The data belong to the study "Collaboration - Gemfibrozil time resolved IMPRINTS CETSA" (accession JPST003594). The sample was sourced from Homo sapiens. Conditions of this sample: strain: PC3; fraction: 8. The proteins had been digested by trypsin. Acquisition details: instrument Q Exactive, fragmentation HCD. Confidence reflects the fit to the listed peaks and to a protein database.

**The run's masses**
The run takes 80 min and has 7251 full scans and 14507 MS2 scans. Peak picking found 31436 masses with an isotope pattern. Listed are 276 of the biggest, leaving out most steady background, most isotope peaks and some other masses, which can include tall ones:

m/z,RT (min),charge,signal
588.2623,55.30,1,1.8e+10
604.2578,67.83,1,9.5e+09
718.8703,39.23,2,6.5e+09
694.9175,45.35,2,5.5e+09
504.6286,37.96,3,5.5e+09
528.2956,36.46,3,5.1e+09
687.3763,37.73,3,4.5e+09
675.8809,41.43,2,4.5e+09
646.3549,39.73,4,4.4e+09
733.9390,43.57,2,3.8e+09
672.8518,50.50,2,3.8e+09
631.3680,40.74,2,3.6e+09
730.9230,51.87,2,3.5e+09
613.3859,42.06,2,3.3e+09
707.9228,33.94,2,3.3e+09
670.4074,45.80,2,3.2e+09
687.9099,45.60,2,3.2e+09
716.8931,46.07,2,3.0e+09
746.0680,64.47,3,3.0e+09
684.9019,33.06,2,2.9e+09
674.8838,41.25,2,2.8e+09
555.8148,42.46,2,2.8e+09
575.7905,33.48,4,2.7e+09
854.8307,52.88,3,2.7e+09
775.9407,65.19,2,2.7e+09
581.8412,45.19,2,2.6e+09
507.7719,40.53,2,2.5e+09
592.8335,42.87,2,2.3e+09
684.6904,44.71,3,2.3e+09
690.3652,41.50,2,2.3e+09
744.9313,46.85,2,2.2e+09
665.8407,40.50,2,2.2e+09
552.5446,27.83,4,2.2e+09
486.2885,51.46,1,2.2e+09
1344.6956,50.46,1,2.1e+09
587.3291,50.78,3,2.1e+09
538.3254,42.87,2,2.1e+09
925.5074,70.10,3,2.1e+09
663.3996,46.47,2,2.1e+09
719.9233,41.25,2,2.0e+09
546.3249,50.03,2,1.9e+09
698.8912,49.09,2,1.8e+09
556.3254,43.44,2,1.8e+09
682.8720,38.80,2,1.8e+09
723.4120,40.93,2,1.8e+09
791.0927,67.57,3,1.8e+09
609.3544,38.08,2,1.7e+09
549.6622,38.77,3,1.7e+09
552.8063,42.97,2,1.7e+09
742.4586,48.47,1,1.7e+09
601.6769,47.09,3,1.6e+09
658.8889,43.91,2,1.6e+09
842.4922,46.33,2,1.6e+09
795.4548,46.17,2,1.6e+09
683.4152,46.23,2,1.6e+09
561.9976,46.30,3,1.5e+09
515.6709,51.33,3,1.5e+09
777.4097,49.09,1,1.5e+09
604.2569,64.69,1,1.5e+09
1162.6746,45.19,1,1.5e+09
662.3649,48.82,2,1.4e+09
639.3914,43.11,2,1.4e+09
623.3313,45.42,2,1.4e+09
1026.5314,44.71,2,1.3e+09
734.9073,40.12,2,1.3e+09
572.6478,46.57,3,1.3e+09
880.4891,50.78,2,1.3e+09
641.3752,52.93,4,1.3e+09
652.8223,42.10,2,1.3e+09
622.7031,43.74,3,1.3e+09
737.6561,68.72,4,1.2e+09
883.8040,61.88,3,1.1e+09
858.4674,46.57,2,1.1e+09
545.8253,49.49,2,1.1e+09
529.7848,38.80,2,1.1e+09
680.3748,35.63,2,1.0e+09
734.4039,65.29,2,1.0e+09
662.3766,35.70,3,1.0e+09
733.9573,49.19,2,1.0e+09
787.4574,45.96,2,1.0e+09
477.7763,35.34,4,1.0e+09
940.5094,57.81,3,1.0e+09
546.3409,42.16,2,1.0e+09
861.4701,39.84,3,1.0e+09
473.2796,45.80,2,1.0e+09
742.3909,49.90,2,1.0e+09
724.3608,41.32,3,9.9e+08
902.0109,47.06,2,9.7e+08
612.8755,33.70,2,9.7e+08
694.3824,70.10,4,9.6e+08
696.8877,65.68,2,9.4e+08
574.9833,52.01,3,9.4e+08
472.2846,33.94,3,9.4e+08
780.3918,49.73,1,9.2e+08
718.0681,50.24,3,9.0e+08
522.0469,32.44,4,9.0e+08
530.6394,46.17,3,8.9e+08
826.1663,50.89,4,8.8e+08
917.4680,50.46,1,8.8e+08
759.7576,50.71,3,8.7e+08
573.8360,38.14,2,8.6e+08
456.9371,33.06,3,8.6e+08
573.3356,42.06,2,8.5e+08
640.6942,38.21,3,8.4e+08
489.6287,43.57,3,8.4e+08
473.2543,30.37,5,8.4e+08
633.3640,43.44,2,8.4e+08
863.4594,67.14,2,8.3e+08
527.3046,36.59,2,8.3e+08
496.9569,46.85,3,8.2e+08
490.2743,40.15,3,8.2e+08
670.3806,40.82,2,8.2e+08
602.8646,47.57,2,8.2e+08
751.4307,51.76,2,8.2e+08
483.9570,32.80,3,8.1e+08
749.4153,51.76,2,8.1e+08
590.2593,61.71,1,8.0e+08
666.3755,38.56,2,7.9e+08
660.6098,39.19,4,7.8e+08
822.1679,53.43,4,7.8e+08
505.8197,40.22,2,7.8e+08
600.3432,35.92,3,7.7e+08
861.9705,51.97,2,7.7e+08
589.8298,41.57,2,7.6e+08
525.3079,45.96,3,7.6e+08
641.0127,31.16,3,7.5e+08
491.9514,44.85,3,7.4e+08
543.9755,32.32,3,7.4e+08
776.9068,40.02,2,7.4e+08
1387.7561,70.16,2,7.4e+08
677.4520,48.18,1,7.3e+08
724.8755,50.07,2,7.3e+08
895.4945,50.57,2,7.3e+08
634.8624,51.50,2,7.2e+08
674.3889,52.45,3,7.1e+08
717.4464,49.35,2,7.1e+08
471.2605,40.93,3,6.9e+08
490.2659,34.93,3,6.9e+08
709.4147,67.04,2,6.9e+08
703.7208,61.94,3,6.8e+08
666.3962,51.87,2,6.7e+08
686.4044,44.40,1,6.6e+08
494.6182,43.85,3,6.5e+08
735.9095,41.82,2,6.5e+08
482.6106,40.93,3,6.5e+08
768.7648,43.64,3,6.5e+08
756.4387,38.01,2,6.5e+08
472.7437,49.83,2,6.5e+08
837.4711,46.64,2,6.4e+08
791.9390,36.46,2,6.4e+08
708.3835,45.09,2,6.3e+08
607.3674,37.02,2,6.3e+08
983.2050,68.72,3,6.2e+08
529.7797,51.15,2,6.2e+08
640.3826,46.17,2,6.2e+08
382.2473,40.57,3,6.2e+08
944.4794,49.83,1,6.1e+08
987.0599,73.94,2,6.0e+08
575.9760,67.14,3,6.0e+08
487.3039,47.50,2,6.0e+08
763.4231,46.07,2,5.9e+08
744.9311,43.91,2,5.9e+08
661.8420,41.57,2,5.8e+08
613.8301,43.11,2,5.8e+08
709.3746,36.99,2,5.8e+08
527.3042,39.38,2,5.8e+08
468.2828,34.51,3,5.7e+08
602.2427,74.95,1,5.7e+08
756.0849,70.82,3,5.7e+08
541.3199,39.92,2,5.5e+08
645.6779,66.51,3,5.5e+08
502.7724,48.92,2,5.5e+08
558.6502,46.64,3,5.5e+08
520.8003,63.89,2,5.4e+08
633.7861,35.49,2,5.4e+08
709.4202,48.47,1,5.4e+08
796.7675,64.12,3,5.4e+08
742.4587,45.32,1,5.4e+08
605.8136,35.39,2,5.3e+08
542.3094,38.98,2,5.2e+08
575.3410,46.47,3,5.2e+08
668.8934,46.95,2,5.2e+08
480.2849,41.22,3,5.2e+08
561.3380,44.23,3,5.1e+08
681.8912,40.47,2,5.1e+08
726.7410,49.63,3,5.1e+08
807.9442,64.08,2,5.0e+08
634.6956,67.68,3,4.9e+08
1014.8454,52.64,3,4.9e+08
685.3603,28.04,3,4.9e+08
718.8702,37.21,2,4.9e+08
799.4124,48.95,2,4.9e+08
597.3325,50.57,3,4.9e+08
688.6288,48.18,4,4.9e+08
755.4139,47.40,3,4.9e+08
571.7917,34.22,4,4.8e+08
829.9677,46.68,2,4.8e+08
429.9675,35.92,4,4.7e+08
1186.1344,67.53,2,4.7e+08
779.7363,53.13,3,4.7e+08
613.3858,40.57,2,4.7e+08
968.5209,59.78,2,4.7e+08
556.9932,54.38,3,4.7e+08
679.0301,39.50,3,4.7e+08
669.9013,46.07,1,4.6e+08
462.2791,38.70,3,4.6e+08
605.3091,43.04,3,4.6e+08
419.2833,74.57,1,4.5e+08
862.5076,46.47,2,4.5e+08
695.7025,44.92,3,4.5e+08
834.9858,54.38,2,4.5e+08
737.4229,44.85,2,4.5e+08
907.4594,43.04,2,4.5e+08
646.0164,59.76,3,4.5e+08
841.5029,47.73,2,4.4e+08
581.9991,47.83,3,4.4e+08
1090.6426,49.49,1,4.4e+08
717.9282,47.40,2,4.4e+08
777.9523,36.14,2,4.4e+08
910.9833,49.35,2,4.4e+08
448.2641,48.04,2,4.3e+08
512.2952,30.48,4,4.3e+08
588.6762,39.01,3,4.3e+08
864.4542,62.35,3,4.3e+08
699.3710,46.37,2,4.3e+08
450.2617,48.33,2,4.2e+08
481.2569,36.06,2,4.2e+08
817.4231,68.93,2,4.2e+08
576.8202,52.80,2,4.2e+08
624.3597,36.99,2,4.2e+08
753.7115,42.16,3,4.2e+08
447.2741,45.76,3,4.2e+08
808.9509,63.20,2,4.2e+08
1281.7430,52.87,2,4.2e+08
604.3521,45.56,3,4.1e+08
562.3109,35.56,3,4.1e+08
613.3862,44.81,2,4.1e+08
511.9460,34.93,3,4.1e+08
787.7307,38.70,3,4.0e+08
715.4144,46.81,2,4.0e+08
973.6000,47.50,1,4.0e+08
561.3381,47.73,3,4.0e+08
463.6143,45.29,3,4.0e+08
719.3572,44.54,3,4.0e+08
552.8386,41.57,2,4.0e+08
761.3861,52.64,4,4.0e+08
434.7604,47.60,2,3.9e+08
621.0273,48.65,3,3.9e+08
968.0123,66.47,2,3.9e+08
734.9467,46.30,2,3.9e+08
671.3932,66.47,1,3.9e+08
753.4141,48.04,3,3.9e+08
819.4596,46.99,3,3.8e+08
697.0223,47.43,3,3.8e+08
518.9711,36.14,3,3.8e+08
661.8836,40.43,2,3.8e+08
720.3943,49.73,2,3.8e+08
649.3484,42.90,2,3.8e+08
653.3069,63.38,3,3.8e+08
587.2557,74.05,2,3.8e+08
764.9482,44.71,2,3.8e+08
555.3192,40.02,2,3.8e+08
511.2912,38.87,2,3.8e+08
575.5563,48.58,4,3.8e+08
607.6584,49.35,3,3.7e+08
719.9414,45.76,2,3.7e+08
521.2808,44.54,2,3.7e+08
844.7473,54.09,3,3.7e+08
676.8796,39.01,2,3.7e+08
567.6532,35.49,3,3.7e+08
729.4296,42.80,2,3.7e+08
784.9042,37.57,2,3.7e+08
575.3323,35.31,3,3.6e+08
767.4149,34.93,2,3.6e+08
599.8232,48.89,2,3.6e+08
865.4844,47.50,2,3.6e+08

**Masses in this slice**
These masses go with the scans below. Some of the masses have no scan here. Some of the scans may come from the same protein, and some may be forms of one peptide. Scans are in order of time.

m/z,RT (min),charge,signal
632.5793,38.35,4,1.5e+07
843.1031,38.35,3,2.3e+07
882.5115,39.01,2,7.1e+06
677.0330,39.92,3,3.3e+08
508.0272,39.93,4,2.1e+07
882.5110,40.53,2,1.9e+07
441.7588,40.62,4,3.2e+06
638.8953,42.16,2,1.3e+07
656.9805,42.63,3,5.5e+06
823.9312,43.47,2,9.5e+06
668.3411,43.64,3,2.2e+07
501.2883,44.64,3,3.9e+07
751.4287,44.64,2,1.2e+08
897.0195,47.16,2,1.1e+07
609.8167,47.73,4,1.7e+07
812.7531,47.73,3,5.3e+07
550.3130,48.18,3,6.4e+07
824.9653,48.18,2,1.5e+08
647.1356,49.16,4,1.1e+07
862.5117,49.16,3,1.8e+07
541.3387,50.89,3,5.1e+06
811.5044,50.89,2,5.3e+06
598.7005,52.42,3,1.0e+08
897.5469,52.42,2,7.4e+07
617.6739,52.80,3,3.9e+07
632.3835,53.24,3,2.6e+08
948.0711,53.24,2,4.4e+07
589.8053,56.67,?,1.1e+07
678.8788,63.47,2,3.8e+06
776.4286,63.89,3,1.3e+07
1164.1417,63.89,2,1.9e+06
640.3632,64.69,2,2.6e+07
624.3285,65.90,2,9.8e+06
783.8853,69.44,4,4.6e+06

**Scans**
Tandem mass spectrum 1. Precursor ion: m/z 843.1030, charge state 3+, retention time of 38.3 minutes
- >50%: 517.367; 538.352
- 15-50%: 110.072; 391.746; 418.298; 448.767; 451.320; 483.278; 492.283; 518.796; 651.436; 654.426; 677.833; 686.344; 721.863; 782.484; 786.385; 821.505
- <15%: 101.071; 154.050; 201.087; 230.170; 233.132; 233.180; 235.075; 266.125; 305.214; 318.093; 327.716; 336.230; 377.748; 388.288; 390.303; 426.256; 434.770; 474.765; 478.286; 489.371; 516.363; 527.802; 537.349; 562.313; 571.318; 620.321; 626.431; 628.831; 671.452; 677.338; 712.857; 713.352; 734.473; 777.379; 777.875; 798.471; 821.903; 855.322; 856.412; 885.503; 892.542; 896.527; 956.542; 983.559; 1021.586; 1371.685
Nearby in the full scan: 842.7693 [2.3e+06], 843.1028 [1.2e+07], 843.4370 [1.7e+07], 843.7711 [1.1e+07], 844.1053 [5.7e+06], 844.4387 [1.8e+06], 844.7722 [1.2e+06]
Ions assigned: {"451.320": "y1 +K[TMTpro]", "538.352": "y2 +S", "651.436": "y3 +I", "798.471": "y4 +M[Oxidation]", "885.503": "y5 +S", "956.542": "y6 +A", "418.298": "b1 +[TMTpro]-L", "517.367": "b2 +V", "654.426": "b3 +H", "327.716": "b3^2", "782.484": "b4 +Q", "391.746": "b4^2", "896.527": "b5 +N", "448.767": "b5^2", "983.559": "b6 +S", "492.283": "b6^2", "527.802": "b7^2 +A", "571.318": "b8^2 +S", "628.831": "b9^2 +D", "1371.685": "b10 +D", "686.344": "b10^2", "721.863": "b11^2 +A", "786.385": "b12^2 +E", "821.903": "b13^2 +A", "734.473": "y4-64", "821.505": "y5-64", "892.542": "y6-64", "1021.586": "y7-64", "483.278": "b6-18^2", "518.796": "b7-18^2", "562.313": "b8-18^2", "620.321": "b9-17^2", "677.338": "b10-18^2", "677.833": "b10-17^2", "712.857": "b11-18^2", "713.352": "b11-17^2", "777.379": "b12-18^2", "777.875": "b12-17^2", "856.412": "b14-18^2", "390.303": "a1", "489.371": "a2", "626.431": "a3", "201.087": "internal-AE", "235.075": "internal-SM[Oxidation]", "266.125": "internal-HQ", "318.093": "internal-SDD", "101.071": "immonium Q", "110.072": "immonium H", "305.214": "tag ion"}
Best hit: [TMTpro]-LVHQNSASDDAEASM[Oxidation]ISK[TMTpro] (high, 99%)
From: Cullin-1 (CUL1, Q13616)

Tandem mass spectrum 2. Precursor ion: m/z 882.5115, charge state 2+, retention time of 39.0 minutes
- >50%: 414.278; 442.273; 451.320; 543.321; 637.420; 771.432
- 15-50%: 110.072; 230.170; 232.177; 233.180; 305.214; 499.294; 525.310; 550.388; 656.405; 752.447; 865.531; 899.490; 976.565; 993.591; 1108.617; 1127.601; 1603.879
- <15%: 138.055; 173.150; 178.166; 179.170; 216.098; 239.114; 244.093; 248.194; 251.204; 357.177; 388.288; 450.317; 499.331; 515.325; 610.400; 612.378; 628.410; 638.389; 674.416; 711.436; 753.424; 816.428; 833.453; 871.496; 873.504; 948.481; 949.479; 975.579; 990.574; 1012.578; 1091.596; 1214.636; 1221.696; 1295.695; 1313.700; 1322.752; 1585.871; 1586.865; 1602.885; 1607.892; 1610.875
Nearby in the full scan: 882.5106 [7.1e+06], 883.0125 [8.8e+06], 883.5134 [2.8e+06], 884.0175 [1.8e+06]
Ions assigned: {"451.320": "y1 +K[TMTpro]", "550.388": "y2 +V", "637.420": "y3 +S", "752.447": "y4 +D", "865.531": "y5 +I", "993.591": "y6 +Q", "1108.617": "y7 +N[Deamidated]", "1221.696": "y8 +L", "1322.752": "y9 +T", "442.273": "b1 +[TMTpro]-H", "543.321": "b2 +T", "656.405": "b3 +L", "771.432": "b4 +N[Deamidated]", "899.490": "b5 +Q", "1012.578": "b6 +I", "1127.601": "b7 +D", "1214.636": "b8 +S", "1313.700": "b9 +V", "975.579": "y6-18", "976.565": "y6-17", "1091.596": "y7-17", "525.310": "b2-18", "638.389": "b3-18", "753.424": "b4-18", "1295.695": "b9-18", "414.278": "a1", "515.325": "a2", "628.410": "a3", "871.496": "a5", "873.504": "prec-18^2", "216.098": "internal-N[Deamidated]Q-28", "244.093": "internal-N[Deamidated]Q", "357.177": "internal-LN[Deamidated]Q", "110.072": "immonium H", "305.214": "tag ion"}
Best hit: [TMTpro]-HTLN[Deamidated]QIDSVK[TMTpro] (high, 99%)
From: Alpha-2-HS-glycoprotein (AHSG, P12763, Bos taurus), a common contaminant

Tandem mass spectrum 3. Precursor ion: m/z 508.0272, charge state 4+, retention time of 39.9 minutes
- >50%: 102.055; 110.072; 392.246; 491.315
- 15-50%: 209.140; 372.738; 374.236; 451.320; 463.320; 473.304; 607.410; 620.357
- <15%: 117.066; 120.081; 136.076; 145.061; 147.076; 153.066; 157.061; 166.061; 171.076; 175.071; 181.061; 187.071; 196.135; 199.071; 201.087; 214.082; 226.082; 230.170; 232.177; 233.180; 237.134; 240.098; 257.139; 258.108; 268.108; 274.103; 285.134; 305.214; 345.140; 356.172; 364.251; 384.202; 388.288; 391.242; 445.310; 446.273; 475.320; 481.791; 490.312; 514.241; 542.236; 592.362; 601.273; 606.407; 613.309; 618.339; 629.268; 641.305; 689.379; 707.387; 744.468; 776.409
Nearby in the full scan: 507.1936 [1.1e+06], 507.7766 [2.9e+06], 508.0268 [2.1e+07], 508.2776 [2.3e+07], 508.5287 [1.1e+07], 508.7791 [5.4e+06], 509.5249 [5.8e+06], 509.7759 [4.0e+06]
Ions assigned: {"451.320": "y1 +K[TMTpro]", "607.410": "y3 +VG", "744.468": "y4 +H", "372.738": "y4^2", "446.273": "y5^2 +F", "481.791": "y6^2 +A", "618.339": "y9^2 +SGE", "392.246": "b1 +[TMTpro]-S", "491.315": "b2 +V", "620.357": "b3 +E", "707.387": "b4 +S", "473.304": "b2-18", "689.379": "b4-18", "776.409": "b5-18", "364.251": "a1", "463.320": "a2", "592.362": "a3", "117.066": "internal-SG-28", "145.061": "internal-SG", "147.076": "internal-SS-28", "157.061": "internal-SS-18", "175.071": "internal-SS", "187.071": "internal-GE", "201.087": "internal-EA", "209.140": "internal-HV-28", "237.134": "internal-HV", "240.098": "internal-GEA-18", "257.139": "internal-FH-28", "258.108": "internal-GEA", "274.103": "internal-SGE", "285.134": "internal-FH", "345.140": "internal-SGEA", "356.172": "internal-AFH", "384.202": "internal-FHV", "102.055": "immonium E", "110.072": "immonium H", "120.081": "immonium F", "305.214": "tag ion"}
Best hit: [TMTpro]-SVESSSGEAFHVGK[TMTpro] (high, 99%)
From: Alpha-2-HS-glycoprotein (AHSG, P12763, Bos taurus), a common contaminant

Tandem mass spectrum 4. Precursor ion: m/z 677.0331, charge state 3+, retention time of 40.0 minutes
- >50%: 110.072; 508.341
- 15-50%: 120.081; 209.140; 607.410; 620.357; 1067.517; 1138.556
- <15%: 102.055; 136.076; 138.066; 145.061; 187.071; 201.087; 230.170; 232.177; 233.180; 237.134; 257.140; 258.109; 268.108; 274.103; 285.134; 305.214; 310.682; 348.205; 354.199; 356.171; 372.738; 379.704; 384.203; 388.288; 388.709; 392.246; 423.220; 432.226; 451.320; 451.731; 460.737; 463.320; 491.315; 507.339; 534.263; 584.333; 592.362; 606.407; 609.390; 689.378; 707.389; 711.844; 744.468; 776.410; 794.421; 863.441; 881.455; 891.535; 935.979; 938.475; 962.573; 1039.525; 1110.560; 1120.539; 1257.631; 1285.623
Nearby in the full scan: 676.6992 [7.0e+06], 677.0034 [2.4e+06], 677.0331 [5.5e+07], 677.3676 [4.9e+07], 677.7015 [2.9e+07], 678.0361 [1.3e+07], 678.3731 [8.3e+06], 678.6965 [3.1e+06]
Same neutral mass as scan 3, at another charge and at about the same time. Shared peaks include scan 3's b1, b2, b3, b4, y1, y3, y4 and y4^2.
Ions assigned: {"451.320": "y1 +K[TMTpro]", "508.341": "y2 +G", "607.410": "y3 +V", "744.468": "y4 +H", "372.738": "y4^2", "891.535": "y5 +F", "962.573": "y6 +A", "392.246": "b1 +[TMTpro]-S", "491.315": "b2 +V", "620.357": "b3 +E", "707.389": "b4 +S", "794.421": "b5 +S", "881.455": "b6 +S", "938.475": "b7 +G", "1067.517": "b8 +E", "1138.556": "b9 +A", "1285.623": "b10 +F", "711.844": "b11^2 +H", "689.378": "b4-18", "776.410": "b5-18", "863.441": "b6-18", "1120.539": "b9-18", "463.320": "a2", "592.362": "a3", "1039.525": "a8", "1110.560": "a9", "1257.631": "a10", "145.061": "internal-SG", "187.071": "internal-GE", "201.087": "internal-EA", "209.140": "internal-HV-28", "237.134": "internal-HV", "257.140": "internal-FH-28", "258.109": "internal-GEA", "274.103": "internal-SGE", "285.134": "internal-FH", "356.171": "internal-AFH", "384.203": "internal-FHV", "102.055": "immonium E", "110.072": "immonium H", "120.081": "immonium F", "305.214": "tag ion"}
Best hit: [TMTpro]-SVESSSGEAFHVGK[TMTpro] (high, 99%)
From: Alpha-2-HS-glycoprotein (AHSG, P12763, Bos taurus), a common contaminant

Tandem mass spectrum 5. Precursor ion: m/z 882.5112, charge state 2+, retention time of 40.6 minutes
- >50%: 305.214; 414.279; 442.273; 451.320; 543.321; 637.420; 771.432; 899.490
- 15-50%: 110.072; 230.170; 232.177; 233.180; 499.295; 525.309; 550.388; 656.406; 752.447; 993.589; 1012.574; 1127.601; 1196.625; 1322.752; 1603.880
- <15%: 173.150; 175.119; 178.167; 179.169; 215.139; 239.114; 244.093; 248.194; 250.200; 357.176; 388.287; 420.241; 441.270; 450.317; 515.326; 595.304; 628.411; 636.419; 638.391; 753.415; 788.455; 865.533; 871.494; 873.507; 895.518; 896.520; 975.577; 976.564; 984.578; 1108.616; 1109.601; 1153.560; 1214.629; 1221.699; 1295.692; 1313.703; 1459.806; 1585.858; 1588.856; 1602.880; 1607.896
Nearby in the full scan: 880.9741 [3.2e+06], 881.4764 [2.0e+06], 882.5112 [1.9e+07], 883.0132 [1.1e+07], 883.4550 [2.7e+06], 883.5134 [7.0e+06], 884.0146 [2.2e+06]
Same precursor as scan 2, but 2 min later. Recurring here: scan 2's y2, y3, y4, y5, y6, y7, y8 and y9.
Ions assigned: {"451.320": "y1 +K[TMTpro]", "550.388": "y2 +V", "637.420": "y3 +S", "752.447": "y4 +D", "865.533": "y5 +I", "993.589": "y6 +Q", "1108.616": "y7 +N[Deamidated]", "1221.699": "y8 +L", "1322.752": "y9 +T", "442.273": "b1 +[TMTpro]-H", "543.321": "b2 +T", "656.406": "b3 +L", "771.432": "b4 +N[Deamidated]", "899.490": "b5 +Q", "1012.574": "b6 +I", "1127.601": "b7 +D", "1214.629": "b8 +S", "1313.703": "b9 +V", "975.577": "y6-18", "976.564": "y6-17", "525.309": "b2-18", "638.391": "b3-18", "753.415": "b4-18", "1109.601": "b7-18", "1196.625": "b8-18", "1295.692": "b9-18", "414.279": "a1", "515.326": "a2", "628.411": "a3", "871.494": "a5", "984.578": "a6", "873.507": "prec-18^2", "215.139": "internal-TL", "244.093": "internal-N[Deamidated]Q", "357.176": "internal-LN[Deamidated]Q", "110.072": "immonium H", "305.214": "tag ion"}
Best hit: [TMTpro]-HTLN[Deamidated]QIDSVK[TMTpro] (high, 99%)
From: Alpha-2-HS-glycoprotein (AHSG, P12763, Bos taurus), a common contaminant

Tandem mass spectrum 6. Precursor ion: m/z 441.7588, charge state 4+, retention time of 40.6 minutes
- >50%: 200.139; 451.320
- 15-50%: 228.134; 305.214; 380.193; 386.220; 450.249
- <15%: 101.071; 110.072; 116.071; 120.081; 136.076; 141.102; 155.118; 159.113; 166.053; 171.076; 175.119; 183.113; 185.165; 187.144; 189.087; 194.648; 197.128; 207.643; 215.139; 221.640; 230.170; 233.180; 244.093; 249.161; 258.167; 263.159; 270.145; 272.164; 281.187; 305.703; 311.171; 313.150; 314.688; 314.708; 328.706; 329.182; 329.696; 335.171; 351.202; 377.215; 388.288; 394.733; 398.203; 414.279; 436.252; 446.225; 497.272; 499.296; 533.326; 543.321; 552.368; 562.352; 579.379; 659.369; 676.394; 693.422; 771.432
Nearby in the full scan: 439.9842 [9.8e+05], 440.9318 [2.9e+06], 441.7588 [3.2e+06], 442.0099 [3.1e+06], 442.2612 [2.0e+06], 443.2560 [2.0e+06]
Same neutral mass as scan 5, in a different charge state and at about the same time. Shared peaks include scan 5's b2, b4 and y1.
Ions assigned: {"451.320": "y1 +K[TMTpro]", "221.640": "b1^2 +[TMTpro]-H", "543.321": "b2 +T", "272.164": "b2^2", "328.706": "b3^2 +L", "771.432": "b4 +N[Deamidated]", "386.220": "b4^2", "450.249": "b5^2 +Q", "263.159": "b2-18^2", "377.215": "b4-18^2", "414.279": "a1", "101.071": "immonium Q", "110.072": "immonium H", "305.214": "tag ion"}
Best hit: [TMTpro]-HTLN[Deamidated]QIDSVK[TMTpro] (high, 98%)
From: Alpha-2-HS-glycoprotein (AHSG, P12763, Bos taurus), a common contaminant

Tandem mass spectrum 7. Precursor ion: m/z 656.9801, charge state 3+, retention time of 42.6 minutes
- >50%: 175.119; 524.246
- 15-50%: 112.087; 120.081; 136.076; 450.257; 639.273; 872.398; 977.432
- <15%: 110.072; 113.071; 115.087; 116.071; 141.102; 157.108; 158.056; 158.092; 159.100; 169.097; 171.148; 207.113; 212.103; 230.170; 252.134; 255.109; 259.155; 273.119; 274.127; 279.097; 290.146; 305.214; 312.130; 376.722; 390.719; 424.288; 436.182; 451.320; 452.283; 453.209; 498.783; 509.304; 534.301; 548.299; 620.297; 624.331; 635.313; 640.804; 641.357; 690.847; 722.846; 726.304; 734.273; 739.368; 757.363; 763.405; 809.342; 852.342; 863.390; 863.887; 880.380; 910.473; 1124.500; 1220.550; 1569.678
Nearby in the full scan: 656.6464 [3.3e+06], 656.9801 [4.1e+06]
Ions assigned: {"175.119": "y1 +R", "290.146": "y2 +D", "453.209": "y3 +Y", "524.246": "y4 +A", "639.273": "y5 +D", "726.304": "y6 +S", "452.283": "b1 +[TMTpro]-F", "509.304": "b2 +G", "624.331": "b3 +D", "390.719": "b4^2 +R", "548.299": "b7^2 +FPA", "722.846": "b10^2 +M[Oxidation]SD", "157.108": "y1-18", "158.092": "y1-17", "273.119": "y2-17", "436.182": "y3-17", "809.342": "y7-64", "880.380": "y8-64", "977.432": "y9-64", "1124.500": "y10-64", "763.405": "b4-17", "910.473": "b5-17", "424.288": "a1", "635.313": "prec-64^3", "141.102": "internal-PA-28", "169.097": "internal-PA", "279.097": "internal-YD", "112.087": "immonium R-17", "120.081": "immonium F", "136.076": "immonium Y", "305.214": "tag ion"}
Best hit: [TMTpro]-FGDRFPAM[Oxidation]SDAYDR at M+1 (high, 99%)
From: Purine nucleoside phosphorylase (PNP, P00491)

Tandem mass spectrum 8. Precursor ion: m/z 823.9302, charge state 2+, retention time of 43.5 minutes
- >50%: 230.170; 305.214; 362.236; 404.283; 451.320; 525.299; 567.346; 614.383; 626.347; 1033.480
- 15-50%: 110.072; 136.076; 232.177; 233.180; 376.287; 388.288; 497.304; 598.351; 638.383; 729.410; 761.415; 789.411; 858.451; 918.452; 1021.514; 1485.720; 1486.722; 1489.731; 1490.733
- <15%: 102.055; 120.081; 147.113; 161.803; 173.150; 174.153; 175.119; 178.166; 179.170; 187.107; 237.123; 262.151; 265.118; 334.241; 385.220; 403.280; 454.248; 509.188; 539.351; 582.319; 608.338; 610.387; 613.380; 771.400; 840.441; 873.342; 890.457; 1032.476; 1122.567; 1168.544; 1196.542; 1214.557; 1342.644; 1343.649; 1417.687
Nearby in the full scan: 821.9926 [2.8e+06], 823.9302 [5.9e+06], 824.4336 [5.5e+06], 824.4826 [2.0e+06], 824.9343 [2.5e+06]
Ions assigned: {"451.320": "y1 +K[TMTpro]", "614.383": "y2 +Y", "729.410": "y3 +D", "858.451": "y4 +E", "1021.514": "y5 +Y", "1122.567": "y6 +T", "362.236": "b1 +[TMTpro]-G", "525.299": "b2 +Y", "626.347": "b3 +T", "789.411": "b4 +Y", "918.452": "b5 +E", "1033.480": "b6 +D", "1196.542": "b7 +Y", "840.441": "y4-18", "608.338": "b3-18", "771.400": "b4-18", "334.241": "a1", "497.304": "a2", "598.351": "a3", "761.415": "a4", "890.457": "a5", "1168.544": "a7", "237.123": "internal-YT-28", "265.118": "internal-YT", "509.188": "internal-TYED", "102.055": "immonium E", "136.076": "immonium Y", "305.214": "tag ion"}
Best hit: [TMTpro]-GYTYEDYK[TMTpro] (high, 99%)
From: Purine nucleoside phosphorylase (PNP, P00491)

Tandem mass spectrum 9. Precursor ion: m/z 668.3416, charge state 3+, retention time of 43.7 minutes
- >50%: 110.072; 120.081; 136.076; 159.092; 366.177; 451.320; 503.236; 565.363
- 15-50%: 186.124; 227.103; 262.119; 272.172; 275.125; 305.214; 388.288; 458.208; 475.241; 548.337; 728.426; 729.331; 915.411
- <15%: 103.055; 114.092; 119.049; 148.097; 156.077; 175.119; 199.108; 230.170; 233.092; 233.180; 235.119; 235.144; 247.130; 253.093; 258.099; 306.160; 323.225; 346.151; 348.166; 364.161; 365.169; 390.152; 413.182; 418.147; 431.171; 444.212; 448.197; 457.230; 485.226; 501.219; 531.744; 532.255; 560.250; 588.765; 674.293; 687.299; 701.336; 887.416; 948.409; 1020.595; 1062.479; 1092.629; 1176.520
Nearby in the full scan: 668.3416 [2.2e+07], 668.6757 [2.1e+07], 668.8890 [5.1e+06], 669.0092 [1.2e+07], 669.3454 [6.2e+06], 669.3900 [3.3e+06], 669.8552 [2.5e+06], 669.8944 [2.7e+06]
Ions assigned: -
Best hit: unassigned

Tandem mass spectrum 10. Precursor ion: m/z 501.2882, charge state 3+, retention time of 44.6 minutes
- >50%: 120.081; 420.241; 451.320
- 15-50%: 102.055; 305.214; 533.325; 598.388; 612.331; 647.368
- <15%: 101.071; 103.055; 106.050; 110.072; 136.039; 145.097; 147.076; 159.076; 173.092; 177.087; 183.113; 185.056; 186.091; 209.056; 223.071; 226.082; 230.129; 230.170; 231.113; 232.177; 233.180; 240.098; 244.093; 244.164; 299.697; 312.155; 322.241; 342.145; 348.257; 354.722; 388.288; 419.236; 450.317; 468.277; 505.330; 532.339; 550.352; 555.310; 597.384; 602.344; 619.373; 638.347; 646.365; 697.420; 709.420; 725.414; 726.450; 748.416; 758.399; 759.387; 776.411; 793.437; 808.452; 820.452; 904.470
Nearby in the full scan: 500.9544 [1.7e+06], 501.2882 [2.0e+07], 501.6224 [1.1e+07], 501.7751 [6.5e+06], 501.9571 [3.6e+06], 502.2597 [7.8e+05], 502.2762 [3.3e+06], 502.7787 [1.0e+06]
Ions assigned: {"451.320": "y1 +K[TMTpro]", "598.388": "y2 +F", "299.697": "y2^2", "726.450": "y3 +Q", "420.241": "b1 +[TMTpro]-D", "533.325": "b2 +L", "647.368": "b3 +N", "776.411": "b4 +E", "904.470": "b5 +Q", "709.420": "y3-17", "758.399": "b4-18", "759.387": "b4-17", "505.330": "a2", "619.373": "a3", "748.416": "a4", "226.082": "internal-NE-18", "244.093": "internal-NE", "101.071": "immonium Q", "102.055": "immonium E", "120.081": "immonium F", "305.214": "tag ion"}
Best hit: [TMTpro]-DLNEQFK[TMTpro] (high, 99%)
From: Cullin-1 (CUL1, Q13616)

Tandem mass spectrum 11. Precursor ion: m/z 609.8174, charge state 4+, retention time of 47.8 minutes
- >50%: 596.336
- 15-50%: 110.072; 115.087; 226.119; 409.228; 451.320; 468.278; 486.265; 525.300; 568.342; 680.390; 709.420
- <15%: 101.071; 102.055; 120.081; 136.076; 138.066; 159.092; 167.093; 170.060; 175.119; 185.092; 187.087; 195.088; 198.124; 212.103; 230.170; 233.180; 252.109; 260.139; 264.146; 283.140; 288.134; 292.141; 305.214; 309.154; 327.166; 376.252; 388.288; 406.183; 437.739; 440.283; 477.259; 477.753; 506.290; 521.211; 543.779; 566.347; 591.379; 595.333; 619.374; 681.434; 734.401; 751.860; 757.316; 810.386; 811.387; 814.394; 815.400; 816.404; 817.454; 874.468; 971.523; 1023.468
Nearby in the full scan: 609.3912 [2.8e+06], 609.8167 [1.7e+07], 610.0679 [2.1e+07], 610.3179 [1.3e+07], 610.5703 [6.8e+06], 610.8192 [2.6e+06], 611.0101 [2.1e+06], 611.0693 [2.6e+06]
Ions assigned: {"451.320": "y1 +K[TMTpro]", "566.347": "y2 +D", "680.390": "y3 +N", "817.454": "y4 +H", "409.228": "y4^2", "874.468": "y5 +G", "437.739": "y5^2", "971.523": "y6 +P", "486.265": "y6^2", "543.779": "y7^2 +D", "751.860": "y10^2 +TWE", "468.278": "b1 +[TMTpro]-Y", "525.300": "b2 +G", "596.336": "b3 +A", "709.420": "b4 +I", "477.259": "y6-18^2", "477.753": "y6-17^2", "440.283": "a1", "568.342": "a3", "167.093": "internal-GH-28", "195.088": "internal-GH", "198.124": "internal-PQ-28", "226.119": "internal-PQ", "252.109": "internal-HN", "260.139": "internal-TW-28", "288.134": "internal-TW", "292.141": "internal-PGH", "309.154": "internal-PQT-18", "327.166": "internal-PQT", "406.183": "internal-PGHN", "521.211": "internal-PGHND", "757.316": "internal-PQTWED", "101.071": "immonium Q", "102.055": "immonium E", "110.072": "immonium H", "136.076": "immonium Y", "159.092": "immonium W", "305.214": "tag ion"}
Best hit: [TMTpro]-YGAIPQTWEDPGHNDK[TMTpro] (high, 99%)
From: Inorganic pyrophosphatase (PPA1, Q15181)

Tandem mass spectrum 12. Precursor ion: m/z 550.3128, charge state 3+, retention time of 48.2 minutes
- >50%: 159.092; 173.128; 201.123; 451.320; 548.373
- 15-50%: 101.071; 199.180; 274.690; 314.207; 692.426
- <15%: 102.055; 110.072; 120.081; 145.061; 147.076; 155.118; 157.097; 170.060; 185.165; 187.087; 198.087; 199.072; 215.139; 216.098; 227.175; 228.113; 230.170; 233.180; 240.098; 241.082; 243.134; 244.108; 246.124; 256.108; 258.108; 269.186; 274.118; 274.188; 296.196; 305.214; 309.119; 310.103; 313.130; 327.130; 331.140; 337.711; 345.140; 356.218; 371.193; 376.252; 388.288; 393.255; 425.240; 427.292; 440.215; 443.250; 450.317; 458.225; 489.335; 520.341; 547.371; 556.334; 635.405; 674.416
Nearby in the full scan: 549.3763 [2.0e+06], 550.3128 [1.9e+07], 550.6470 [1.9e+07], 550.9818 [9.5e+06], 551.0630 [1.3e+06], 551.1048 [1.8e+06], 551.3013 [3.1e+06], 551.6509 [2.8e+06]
Ions assigned: {"451.320": "y1 +K[TMTpro]", "548.373": "y2 +P", "274.690": "y2^2", "635.405": "y3 +S", "692.426": "y4 +G", "201.123": "b2 +TV", "314.207": "b3 +I", "427.292": "b4 +I", "556.334": "b5 +E", "674.416": "y4-18", "337.711": "y4-18^2", "296.196": "b3-18", "173.128": "a2", "145.061": "internal-GS", "198.087": "internal-QS-18", "199.180": "internal-II-28", "215.139": "internal-IE-28", "216.098": "internal-QS", "227.175": "internal-II", "240.098": "internal-EQ-18", "243.134": "internal-IE", "244.108": "internal-WG", "246.124": "internal-SW-28", "256.108": "internal-SW-18", "258.108": "internal-EQ", "274.118": "internal-SW", "313.130": "internal-SWG-18", "327.130": "internal-EQS-18", "331.140": "internal-SWG", "345.140": "internal-EQS", "356.218": "internal-IIE", "371.193": "internal-IEQ", "458.225": "internal-IEQS", "101.071": "immonium Q", "102.055": "immonium E", "159.092": "immonium W", "305.214": "tag ion"}
Best hit: TVIIEQSWGSPK[TMTpro] (high, 99%)
From: 60 kDa heat shock protein, mitochondrial (HSPD1, P10809)

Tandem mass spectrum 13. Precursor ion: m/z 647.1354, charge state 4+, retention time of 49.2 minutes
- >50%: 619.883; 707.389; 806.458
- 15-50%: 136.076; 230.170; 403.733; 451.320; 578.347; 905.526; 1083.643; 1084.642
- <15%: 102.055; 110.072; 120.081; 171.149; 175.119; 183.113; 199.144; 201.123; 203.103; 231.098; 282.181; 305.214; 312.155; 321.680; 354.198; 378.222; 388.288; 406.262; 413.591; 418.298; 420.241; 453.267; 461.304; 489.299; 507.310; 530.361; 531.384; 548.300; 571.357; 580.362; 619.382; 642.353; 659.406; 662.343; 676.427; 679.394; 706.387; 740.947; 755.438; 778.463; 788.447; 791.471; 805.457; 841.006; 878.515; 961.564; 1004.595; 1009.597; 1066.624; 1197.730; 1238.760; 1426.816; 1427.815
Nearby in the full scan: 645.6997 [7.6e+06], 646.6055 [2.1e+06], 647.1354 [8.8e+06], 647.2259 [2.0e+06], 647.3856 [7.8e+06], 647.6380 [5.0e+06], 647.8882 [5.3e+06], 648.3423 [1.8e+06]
Ions assigned: {"451.320": "y1 +K[TMTpro]", "580.362": "y2 +E", "571.357": "y4^2 +K[TMTpro]E", "1238.760": "y5 +P", "619.883": "y5^2", "413.591": "y5^3", "676.427": "y6^2 +I", "740.947": "y7^2 +E", "791.471": "y8^2 +T", "841.006": "y9^2 +V", "406.262": "b1 +[TMTpro]-T", "507.310": "b2 +T", "578.347": "b3 +A", "707.389": "b4 +E", "806.458": "b5 +V", "905.526": "b6 +V", "1004.595": "b7 +V", "489.299": "b2-18", "788.447": "b5-18", "1426.816": "b11-18", "679.394": "a4", "778.463": "a5", "171.149": "internal-VV-28", "183.113": "internal-VT-18", "199.144": "internal-VV", "201.123": "internal-VT", "203.103": "internal-TE-28", "231.098": "internal-TE", "530.361": "internal-PK[TMTpro]", "659.406": "internal-PK[TMTpro]E", "102.055": "immonium E", "305.214": "tag ion", "1427.815": "b11-18 iso1"}
Best hit: [TMTpro]-TTAEVVVTEIPK[TMTpro]EEK[TMTpro] (high, 99%)
From: 60 kDa heat shock protein, mitochondrial (HSPD1, P10809)

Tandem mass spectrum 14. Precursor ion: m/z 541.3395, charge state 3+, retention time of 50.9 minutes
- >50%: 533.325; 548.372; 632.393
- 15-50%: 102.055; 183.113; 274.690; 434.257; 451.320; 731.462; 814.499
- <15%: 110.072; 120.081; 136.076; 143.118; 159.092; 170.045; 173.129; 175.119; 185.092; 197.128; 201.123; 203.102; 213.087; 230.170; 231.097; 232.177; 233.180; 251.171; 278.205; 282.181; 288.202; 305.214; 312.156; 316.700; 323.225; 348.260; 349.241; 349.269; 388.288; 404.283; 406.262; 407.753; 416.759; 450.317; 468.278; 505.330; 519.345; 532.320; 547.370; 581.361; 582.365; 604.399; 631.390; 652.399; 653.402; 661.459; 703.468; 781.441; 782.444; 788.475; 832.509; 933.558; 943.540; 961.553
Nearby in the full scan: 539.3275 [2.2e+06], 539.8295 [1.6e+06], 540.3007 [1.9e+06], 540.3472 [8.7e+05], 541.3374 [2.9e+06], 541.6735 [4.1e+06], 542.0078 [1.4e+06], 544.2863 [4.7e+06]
Ions assigned: {"451.320": "y1 +K[TMTpro]", "548.372": "y2 +P", "274.690": "y2^2", "661.459": "y3 +I", "434.257": "b1 +[TMTpro]-E", "533.325": "b2 +V", "632.393": "b3 +V", "731.462": "b4 +V", "832.509": "b5 +T", "961.553": "b6 +E", "814.499": "b5-18", "943.540": "b6-18", "406.262": "a1", "505.330": "a2", "604.399": "a3", "703.468": "a4", "933.558": "a6", "173.129": "internal-VT-28", "183.113": "internal-VT-18", "201.123": "internal-VT", "203.102": "internal-TE-28", "213.087": "internal-TE-18", "231.097": "internal-TE", "102.055": "immonium E", "305.214": "tag ion"}
Best hit: [TMTpro]-EVVVTEIPK[TMTpro] (high, 99%)
From: 60 kDa heat shock protein, mitochondrial (HSPD1, P10809)

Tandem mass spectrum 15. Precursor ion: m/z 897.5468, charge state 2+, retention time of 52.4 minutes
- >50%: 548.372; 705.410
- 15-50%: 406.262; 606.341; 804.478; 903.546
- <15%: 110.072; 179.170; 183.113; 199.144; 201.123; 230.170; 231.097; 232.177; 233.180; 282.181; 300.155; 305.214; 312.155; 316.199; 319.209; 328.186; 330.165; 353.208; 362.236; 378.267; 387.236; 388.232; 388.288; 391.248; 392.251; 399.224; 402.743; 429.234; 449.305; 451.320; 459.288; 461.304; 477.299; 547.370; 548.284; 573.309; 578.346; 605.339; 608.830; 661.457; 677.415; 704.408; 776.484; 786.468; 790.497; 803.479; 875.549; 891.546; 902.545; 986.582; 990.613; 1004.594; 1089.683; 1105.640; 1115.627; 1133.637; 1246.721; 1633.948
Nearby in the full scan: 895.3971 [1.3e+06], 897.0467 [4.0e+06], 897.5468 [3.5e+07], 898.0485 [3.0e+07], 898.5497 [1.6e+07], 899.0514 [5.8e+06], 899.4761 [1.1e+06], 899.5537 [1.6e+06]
Compared with scan 14, this peptide measures about 172.08 Da heavier. Recurring here: scan 14's y1, y2 and y3. Shifted by that mass: that scan's b1 to 606.341 (b3 here), b2 to 705.410 (b4 here), b3 to 804.478 (b5 here), b4 to 903.546 (b6 here), b5 to 1004.594 (b7 here).
Ions assigned: {"451.320": "y1 +K[TMTpro]", "548.372": "y2 +P", "661.457": "y3 +I", "790.497": "y4 +E", "891.546": "y5 +T", "990.613": "y6 +V", "1089.683": "y7 +V", "406.262": "b1 +[TMTpro]-T", "477.299": "b2 +A", "606.341": "b3 +E", "705.410": "b4 +V", "804.478": "b5 +V", "903.546": "b6 +V", "1004.594": "b7 +T", "1133.637": "b8 +E", "1246.721": "b9 +I", "459.288": "b2-18", "786.468": "b5-18", "986.582": "b7-18", "1115.627": "b8-18", "378.267": "a1", "449.305": "a2", "578.346": "a3", "677.415": "a4", "776.484": "a5", "875.549": "a6", "1105.640": "a8", "183.113": "internal-VT-18", "199.144": "internal-VV", "201.123": "internal-VT", "231.097": "internal-TE", "300.155": "internal-AEV", "312.155": "internal-VTE-18", "328.186": "internal-EVV", "330.165": "internal-VTE", "399.224": "internal-AEVV", "429.234": "internal-VVTE", "305.214": "tag ion"}
Best hit: [TMTpro]-TAEVVVTEIPK[TMTpro] (high, 99%)
From: 60 kDa heat shock protein, mitochondrial (HSPD1, P10809)

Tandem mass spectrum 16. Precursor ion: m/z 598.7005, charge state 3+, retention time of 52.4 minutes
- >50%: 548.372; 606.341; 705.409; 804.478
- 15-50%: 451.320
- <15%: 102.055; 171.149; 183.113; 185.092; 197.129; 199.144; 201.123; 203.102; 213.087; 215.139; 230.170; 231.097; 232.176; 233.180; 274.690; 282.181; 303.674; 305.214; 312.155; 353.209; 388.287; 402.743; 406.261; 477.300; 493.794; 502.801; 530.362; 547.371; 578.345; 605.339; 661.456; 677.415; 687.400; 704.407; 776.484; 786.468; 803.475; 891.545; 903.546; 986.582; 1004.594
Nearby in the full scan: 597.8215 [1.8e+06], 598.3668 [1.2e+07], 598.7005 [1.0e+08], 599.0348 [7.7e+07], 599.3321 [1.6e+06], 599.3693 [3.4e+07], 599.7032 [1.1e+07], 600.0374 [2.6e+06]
The same neutral mass as scan 15, in a different charge state and at about the same time. Shared peaks include that scan's b4, b5, b6, b7, y1, y2, y3 and y5.
Ions assigned: {"451.320": "y1 +K[TMTpro]", "548.372": "y2 +P", "274.690": "y2^2", "661.456": "y3 +I", "891.545": "y5 +TE", "406.261": "b1 +[TMTpro]-T", "477.300": "b2 +A", "606.341": "b3 +E", "705.409": "b4 +V", "804.478": "b5 +V", "903.546": "b6 +V", "1004.594": "b7 +T", "530.362": "y2-18", "687.400": "b4-18", "786.468": "b5-18", "986.582": "b7-18", "578.345": "a3", "677.415": "a4", "776.484": "a5", "171.149": "internal-VV-28", "183.113": "internal-VT-18", "199.144": "internal-VV", "201.123": "internal-VT", "203.102": "internal-TE-28", "213.087": "internal-TE-18", "231.097": "internal-TE", "102.055": "immonium E", "305.214": "tag ion"}
Best hit: [TMTpro]-TAEVVVTEIPK[TMTpro] (high, 99%)
From: 60 kDa heat shock protein, mitochondrial (HSPD1, P10809)

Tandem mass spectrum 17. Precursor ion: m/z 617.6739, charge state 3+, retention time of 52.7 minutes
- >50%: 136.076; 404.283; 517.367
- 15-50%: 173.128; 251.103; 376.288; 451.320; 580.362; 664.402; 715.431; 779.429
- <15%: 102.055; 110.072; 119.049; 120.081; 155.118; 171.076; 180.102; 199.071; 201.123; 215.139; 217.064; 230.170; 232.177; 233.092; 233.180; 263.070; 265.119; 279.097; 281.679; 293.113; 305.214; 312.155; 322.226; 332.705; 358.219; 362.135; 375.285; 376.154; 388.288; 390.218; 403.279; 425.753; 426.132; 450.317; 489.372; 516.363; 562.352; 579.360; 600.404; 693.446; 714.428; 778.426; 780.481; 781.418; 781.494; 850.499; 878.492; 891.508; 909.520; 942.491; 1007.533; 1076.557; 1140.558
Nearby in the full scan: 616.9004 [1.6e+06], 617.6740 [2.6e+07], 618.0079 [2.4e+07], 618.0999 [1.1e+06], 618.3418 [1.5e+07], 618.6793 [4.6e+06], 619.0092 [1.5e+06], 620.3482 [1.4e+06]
Ions assigned: {"451.320": "y1 +K[TMTpro]", "580.362": "y2 +E", "693.446": "y3 +L", "780.481": "y4 +S", "909.520": "y5 +E", "404.283": "b1 +[TMTpro]-V", "517.367": "b2 +I", "664.402": "b3 +M[Oxidation]", "779.429": "b4 +D", "942.491": "b5 +Y", "562.352": "y2-18", "281.679": "y2-18^2", "891.508": "y5-18", "600.404": "b3-64", "715.431": "b4-64", "878.492": "b5-64", "1007.533": "b6-64", "1140.558": "b7-18", "376.288": "a1", "489.372": "a2", "173.128": "internal-SL-28", "201.123": "internal-SL", "251.103": "internal-DY-28", "263.070": "internal-M[Oxidation]D", "265.119": "internal-YE-28", "279.097": "internal-DY", "293.113": "internal-YE", "376.154": "internal-IM[Oxidation]D", "426.132": "internal-M[Oxidation]DY", "102.055": "immonium E", "136.076": "immonium Y", "305.214": "tag ion"}
Best hit: [TMTpro]-VIM[Oxidation]DYESLEK[TMTpro] (high, 99%)
From: Purine nucleoside phosphorylase (PNP, P00491)

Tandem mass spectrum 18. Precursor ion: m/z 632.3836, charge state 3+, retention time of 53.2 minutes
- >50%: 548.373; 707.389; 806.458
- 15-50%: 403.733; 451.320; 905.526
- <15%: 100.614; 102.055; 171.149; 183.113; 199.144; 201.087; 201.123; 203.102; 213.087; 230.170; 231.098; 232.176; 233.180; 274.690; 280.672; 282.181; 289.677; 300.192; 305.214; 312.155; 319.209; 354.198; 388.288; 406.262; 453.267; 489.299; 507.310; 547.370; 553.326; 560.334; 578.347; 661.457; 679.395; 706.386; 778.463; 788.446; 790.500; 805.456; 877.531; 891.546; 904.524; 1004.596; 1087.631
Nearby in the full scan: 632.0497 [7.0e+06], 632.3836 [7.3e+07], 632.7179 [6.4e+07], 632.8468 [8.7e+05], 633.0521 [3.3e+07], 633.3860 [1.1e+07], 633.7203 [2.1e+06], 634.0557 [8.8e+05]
Relative to scan 16, this peptide measures about 101.05 Da heavier. Shared peaks include that scan's b1, y1, y2, y2^2, y3 and y5. Shifted by that mass: that scan's b2 to 578.347 (b3 here), b3 to 707.389 (b4 here), b4 to 806.458 (b5 here), b5 to 905.526 (b6 here), b6 to 1004.596 (b7 here).
Ions assigned: {"451.320": "y1 +K[TMTpro]", "548.373": "y2 +P", "274.690": "y2^2", "661.457": "y3 +I", "790.500": "y4 +E", "891.546": "y5 +T", "406.262": "b1 +[TMTpro]-T", "507.310": "b2 +T", "578.347": "b3 +A", "707.389": "b4 +E", "806.458": "b5 +V", "905.526": "b6 +V", "1004.596": "b7 +V", "489.299": "b2-18", "560.334": "b3-18", "788.446": "b5-18", "1087.631": "b8-18", "679.395": "a4", "778.463": "a5", "877.531": "a6", "171.149": "internal-VV-28", "183.113": "internal-VT-18", "199.144": "internal-VV", "201.087": "internal-AE", "201.123": "internal-VT", "203.102": "internal-TE-28", "213.087": "internal-TE-18", "231.098": "internal-TE", "282.181": "internal-VVT-18", "300.192": "internal-VVT", "102.055": "immonium E", "305.214": "tag ion"}
Best hit: [TMTpro]-TTAEVVVTEIPK[TMTpro] (high, 99%)
From: 60 kDa heat shock protein, mitochondrial (HSPD1, P10809)

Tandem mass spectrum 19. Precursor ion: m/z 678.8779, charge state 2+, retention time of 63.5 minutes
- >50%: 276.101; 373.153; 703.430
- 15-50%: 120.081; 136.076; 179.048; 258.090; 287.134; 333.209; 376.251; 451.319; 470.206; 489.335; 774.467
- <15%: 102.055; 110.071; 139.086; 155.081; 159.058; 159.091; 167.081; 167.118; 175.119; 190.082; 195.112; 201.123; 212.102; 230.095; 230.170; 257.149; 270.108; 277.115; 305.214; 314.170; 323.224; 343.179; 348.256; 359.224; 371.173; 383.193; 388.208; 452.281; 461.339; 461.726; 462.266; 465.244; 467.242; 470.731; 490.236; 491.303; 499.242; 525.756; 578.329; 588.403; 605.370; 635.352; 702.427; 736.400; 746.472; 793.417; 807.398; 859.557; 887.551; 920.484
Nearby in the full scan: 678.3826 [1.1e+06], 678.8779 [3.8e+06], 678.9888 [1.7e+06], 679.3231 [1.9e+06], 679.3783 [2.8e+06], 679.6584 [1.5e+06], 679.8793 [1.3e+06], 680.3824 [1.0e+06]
Ions assigned: {"179.048": "y1 +C[Carbamidomethyl]", "276.101": "y2 +P", "373.153": "y3 +P", "470.206": "y4 +P", "376.251": "b1 +[TMTpro]-A", "489.335": "b2 +I", "588.403": "b3 +V", "703.430": "b4 +D", "774.467": "b5 +A", "887.551": "b6 +L", "258.090": "y2-18", "348.256": "a1", "461.339": "a2", "746.472": "a5", "859.557": "a6", "167.118": "internal-PP-28", "195.112": "internal-PP", "305.214": "tag ion"}
Best hit: [TMTpro]-AIVDALPPPC[Carbamidomethyl] (high, 99%)
From: Inorganic pyrophosphatase (PPA1, Q15181)

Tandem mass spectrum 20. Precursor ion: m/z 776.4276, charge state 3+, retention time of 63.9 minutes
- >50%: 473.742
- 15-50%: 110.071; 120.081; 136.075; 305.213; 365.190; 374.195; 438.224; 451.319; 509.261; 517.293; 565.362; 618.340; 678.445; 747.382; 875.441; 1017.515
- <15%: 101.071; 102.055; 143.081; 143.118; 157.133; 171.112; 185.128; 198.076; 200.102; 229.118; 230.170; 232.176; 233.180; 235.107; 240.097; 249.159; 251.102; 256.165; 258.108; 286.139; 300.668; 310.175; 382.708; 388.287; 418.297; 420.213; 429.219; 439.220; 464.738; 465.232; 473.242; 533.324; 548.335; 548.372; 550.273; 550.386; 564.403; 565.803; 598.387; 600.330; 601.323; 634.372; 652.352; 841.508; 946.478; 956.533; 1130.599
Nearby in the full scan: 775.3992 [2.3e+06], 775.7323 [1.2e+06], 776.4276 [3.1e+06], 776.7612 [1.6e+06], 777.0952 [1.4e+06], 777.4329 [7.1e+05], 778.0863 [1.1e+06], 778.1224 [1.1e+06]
Ions assigned: {"451.319": "y1 +K[TMTpro]", "565.362": "y2 +N", "678.445": "y3 +I", "841.508": "y4 +Y", "956.533": "y5 +D", "517.293": "b2 +[TMTpro]-PD", "618.340": "b3 +T", "747.382": "b4 +E", "875.441": "b5 +Q", "946.478": "b6 +A", "1017.515": "b7 +A", "1130.599": "b8 +L", "548.335": "y2-17", "600.330": "b3-18", "256.165": "internal-AAL", "286.139": "internal-AVD", "101.071": "immonium Q", "102.055": "immonium E", "136.075": "immonium Y", "305.213": "tag ion"}
Best hit: [TMTpro]-PDTEQAALAAVDYINK[TMTpro] (high, 99%)
From: Alpha-2-HS-glycoprotein (AHSG, P12763, Bos taurus), a common contaminant

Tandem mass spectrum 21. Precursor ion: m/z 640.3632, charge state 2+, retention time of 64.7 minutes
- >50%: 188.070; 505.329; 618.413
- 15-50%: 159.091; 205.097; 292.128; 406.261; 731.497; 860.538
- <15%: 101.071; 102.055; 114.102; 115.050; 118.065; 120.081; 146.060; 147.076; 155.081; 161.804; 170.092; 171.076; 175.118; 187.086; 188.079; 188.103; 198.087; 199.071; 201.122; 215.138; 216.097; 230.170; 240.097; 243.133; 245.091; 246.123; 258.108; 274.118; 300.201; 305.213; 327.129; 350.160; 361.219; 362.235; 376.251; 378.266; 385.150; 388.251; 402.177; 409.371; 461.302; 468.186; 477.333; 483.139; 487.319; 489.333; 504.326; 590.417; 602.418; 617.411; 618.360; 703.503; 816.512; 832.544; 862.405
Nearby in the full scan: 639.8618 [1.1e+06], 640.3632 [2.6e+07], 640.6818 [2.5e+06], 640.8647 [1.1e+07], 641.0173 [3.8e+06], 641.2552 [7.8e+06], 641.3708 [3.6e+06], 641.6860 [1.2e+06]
Ions assigned: {"205.097": "y1 +W", "292.128": "y2 +S", "406.261": "b1 +[TMTpro]-T", "505.329": "b2 +V", "618.413": "b3 +I", "731.497": "b4 +I", "860.538": "b5 +E", "187.086": "y1-18", "274.118": "y2-18", "402.177": "y3-18", "487.319": "b2-18", "378.266": "a1", "477.333": "a2", "590.417": "a3", "703.503": "a4", "832.544": "a5", "188.103": "internal-QS-28", "198.087": "internal-QS-18", "215.138": "internal-IE-28", "216.097": "internal-QS", "240.097": "internal-EQ-18", "243.133": "internal-IE", "258.108": "internal-EQ", "101.071": "immonium Q", "102.055": "immonium E", "159.091": "immonium W", "305.213": "tag ion"}
Best hit: [TMTpro]-TVIIEQSW (high, 99%)
From: 60 kDa heat shock protein, mitochondrial (HSPD1, P10809)

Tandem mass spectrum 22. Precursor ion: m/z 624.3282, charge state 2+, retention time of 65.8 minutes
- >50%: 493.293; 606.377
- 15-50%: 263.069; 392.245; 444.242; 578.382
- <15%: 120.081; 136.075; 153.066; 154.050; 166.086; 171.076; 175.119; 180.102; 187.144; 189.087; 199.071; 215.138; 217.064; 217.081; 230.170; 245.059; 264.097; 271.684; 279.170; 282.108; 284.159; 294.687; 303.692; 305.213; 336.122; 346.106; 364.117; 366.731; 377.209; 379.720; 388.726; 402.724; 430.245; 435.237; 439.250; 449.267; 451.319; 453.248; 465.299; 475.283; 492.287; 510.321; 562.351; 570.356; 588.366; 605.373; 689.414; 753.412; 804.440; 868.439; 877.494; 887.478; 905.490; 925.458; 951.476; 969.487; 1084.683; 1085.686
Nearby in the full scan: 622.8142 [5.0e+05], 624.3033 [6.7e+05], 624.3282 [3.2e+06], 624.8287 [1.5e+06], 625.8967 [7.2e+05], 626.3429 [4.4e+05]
Ions assigned: {"166.086": "y1 +F", "279.170": "y2 +L", "392.245": "b1 +[TMTpro]-S", "493.293": "b2 +T", "606.377": "b3 +L", "753.412": "b4 +M[Oxidation]", "868.439": "b5 +D", "969.487": "b6 +T", "475.283": "b2-18", "588.366": "b3-18", "689.414": "b4-64", "804.440": "b5-64", "905.490": "b6-64", "951.476": "b6-18", "465.299": "a2", "578.382": "a3", "187.144": "internal-TL-28", "189.087": "internal-DT-28", "199.071": "internal-DT-18", "215.138": "internal-TL", "217.081": "internal-DT", "263.069": "internal-M[Oxidation]D", "346.106": "internal-M[Oxidation]DT-18", "364.117": "internal-M[Oxidation]DT", "120.081": "immonium F", "305.213": "tag ion"}
Best hit: [TMTpro]-STLM[Oxidation]DTLF (high, 99%)
From: Septin-6 (SEPTIN6, Q14141) (or a close relative)

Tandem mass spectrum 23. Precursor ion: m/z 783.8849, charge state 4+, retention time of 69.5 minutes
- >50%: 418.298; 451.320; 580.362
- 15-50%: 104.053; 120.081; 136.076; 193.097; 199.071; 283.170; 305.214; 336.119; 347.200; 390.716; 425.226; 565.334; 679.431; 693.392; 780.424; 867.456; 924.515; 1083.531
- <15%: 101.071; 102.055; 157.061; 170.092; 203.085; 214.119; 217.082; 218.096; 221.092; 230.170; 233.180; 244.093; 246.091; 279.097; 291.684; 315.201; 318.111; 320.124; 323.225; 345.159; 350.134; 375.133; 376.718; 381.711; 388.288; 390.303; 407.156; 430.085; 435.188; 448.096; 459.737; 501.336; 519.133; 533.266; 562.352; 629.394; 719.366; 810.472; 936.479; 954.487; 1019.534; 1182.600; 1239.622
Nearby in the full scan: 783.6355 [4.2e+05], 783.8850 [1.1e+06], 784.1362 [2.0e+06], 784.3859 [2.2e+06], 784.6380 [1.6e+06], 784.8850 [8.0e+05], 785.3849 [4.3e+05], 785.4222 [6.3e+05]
Ions assigned: {"451.320": "y1 +K[TMTpro]", "580.362": "y2 +E", "679.431": "y3 +V", "810.472": "y4 +M", "924.515": "y5 +N", "418.298": "b1 +[TMTpro]-I", "565.334": "b2 +M[Oxidation]", "693.392": "b3 +Q", "780.424": "b4 +S", "867.456": "b5 +S", "954.487": "b6 +S", "1083.531": "b7 +E", "1182.600": "b8 +V", "1239.622": "b9 +G", "562.352": "y2-18", "501.336": "b2-64", "629.394": "b3-64", "936.479": "b6-18", "1019.534": "b7-64", "390.303": "a1", "193.097": "internal-GY-28", "199.071": "internal-SE-18", "203.085": "internal-AM", "214.119": "internal-VN", "217.082": "internal-SE", "218.096": "internal-NM-28", "221.092": "internal-GY", "244.093": "internal-AGD", "246.091": "internal-NM", "279.097": "internal-YD", "318.111": "internal-DAM", "320.124": "internal-GDF", "336.119": "internal-GYD", "345.159": "internal-VNM", "350.134": "internal-YDA", "375.133": "internal-MAGD", "407.156": "internal-GYDA", "435.188": "internal-VGYD", "101.071": "immonium Q", "102.055": "immonium E", "104.053": "immonium M", "120.081": "immonium F", "136.076": "immonium Y", "305.214": "tag ion"}
Best hit: [TMTpro]-IM[Oxidation]QSSSEVGYDAMAGDFVNMVEK[TMTpro] (high, 99%)
From: 60 kDa heat shock protein, mitochondrial (HSPD1, P10809)

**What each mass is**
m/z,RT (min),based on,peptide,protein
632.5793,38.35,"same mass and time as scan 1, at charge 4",[TMTpro]-LVHQNSASDDAEASM[Oxidation]ISK[TMTpro],CUL1
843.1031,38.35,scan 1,[TMTpro]-LVHQNSASDDAEASM[Oxidation]ISK[TMTpro],CUL1
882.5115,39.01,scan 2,[TMTpro]-HTLN[Deamidated]QIDSVK[TMTpro],"AHSG of Bos taurus, a contaminant"
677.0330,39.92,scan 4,[TMTpro]-SVESSSGEAFHVGK[TMTpro],"AHSG of Bos taurus, a contaminant"
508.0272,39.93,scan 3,[TMTpro]-SVESSSGEAFHVGK[TMTpro],"AHSG of Bos taurus, a contaminant"
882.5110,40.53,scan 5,[TMTpro]-HTLN[Deamidated]QIDSVK[TMTpro],"AHSG of Bos taurus, a contaminant"
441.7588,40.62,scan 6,[TMTpro]-HTLN[Deamidated]QIDSVK[TMTpro],"AHSG of Bos taurus, a contaminant"
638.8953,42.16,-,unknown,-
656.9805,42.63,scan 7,[TMTpro]-FGDRFPAM[Oxidation]SDAYDR at M+1,PNP
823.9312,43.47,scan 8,[TMTpro]-GYTYEDYK[TMTpro],PNP
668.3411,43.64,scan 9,unknown,-
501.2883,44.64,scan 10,[TMTpro]-DLNEQFK[TMTpro],CUL1
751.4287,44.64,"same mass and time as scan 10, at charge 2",[TMTpro]-DLNEQFK[TMTpro],CUL1
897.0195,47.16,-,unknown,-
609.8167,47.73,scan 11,[TMTpro]-YGAIPQTWEDPGHNDK[TMTpro],PPA1
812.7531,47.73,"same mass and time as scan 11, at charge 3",[TMTpro]-YGAIPQTWEDPGHNDK[TMTpro],PPA1
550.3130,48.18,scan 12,TVIIEQSWGSPK[TMTpro],HSPD1
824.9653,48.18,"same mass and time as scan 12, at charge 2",TVIIEQSWGSPK[TMTpro],HSPD1
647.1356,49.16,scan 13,[TMTpro]-TTAEVVVTEIPK[TMTpro]EEK[TMTpro],HSPD1
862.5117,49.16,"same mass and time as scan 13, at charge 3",[TMTpro]-TTAEVVVTEIPK[TMTpro]EEK[TMTpro],HSPD1
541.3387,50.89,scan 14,[TMTpro]-EVVVTEIPK[TMTpro],HSPD1
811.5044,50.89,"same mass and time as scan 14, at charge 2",[TMTpro]-EVVVTEIPK[TMTpro],HSPD1
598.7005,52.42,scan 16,[TMTpro]-TAEVVVTEIPK[TMTpro],HSPD1
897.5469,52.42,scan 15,[TMTpro]-TAEVVVTEIPK[TMTpro],HSPD1
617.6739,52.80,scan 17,[TMTpro]-VIM[Oxidation]DYESLEK[TMTpro],PNP
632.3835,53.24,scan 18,[TMTpro]-TTAEVVVTEIPK[TMTpro],HSPD1
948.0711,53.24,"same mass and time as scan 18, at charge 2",[TMTpro]-TTAEVVVTEIPK[TMTpro],HSPD1
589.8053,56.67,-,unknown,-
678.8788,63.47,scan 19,[TMTpro]-AIVDALPPPC[Carbamidomethyl],PPA1
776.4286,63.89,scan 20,[TMTpro]-PDTEQAALAAVDYINK[TMTpro],"AHSG of Bos taurus, a contaminant"
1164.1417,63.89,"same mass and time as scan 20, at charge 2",[TMTpro]-PDTEQAALAAVDYINK[TMTpro],"AHSG of Bos taurus, a contaminant"
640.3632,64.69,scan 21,[TMTpro]-TVIIEQSW,HSPD1
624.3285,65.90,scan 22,[TMTpro]-STLM[Oxidation]DTLF,SEPTIN6 (or a close relative)
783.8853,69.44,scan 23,[TMTpro]-IM[Oxidation]QSSSEVGYDAMAGDFVNMVEK[TMTpro],HSPD1

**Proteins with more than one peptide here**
- Scans 1 and 10: 2 peptides of Cullin-1 (CUL1, Q13616). These scans cover residues 474-491 and 516-522 of its 776 residues.
- Scans 2, 3, 4, 5, 6 and 20: 3 peptides of Alpha-2-HS-glycoprotein (AHSG, P12763, Bos taurus), a common contaminant. These scans cover residues 35-50, 58-67 and 320-333 of its 359 residues.
- Scans 7, 8 and 17: 3 peptides of Purine nucleoside phosphorylase (PNP, P00491). These scans cover residues 4-11, 155-168 and 245-254 of its 289 residues.
- Scans 11 and 19: 2 peptides of Inorganic pyrophosphatase (PPA1, Q15181). These scans cover residues 94-109 and 261-270 of its 289 residues.
- Scans 12, 13, 14, 15, 16, 18, 21 and 23: 7 peptides of 60 kDa heat shock protein, mitochondrial (HSPD1, P10809). These scans cover residues 61-72, 494-516 and 540-554 of its 573 residues.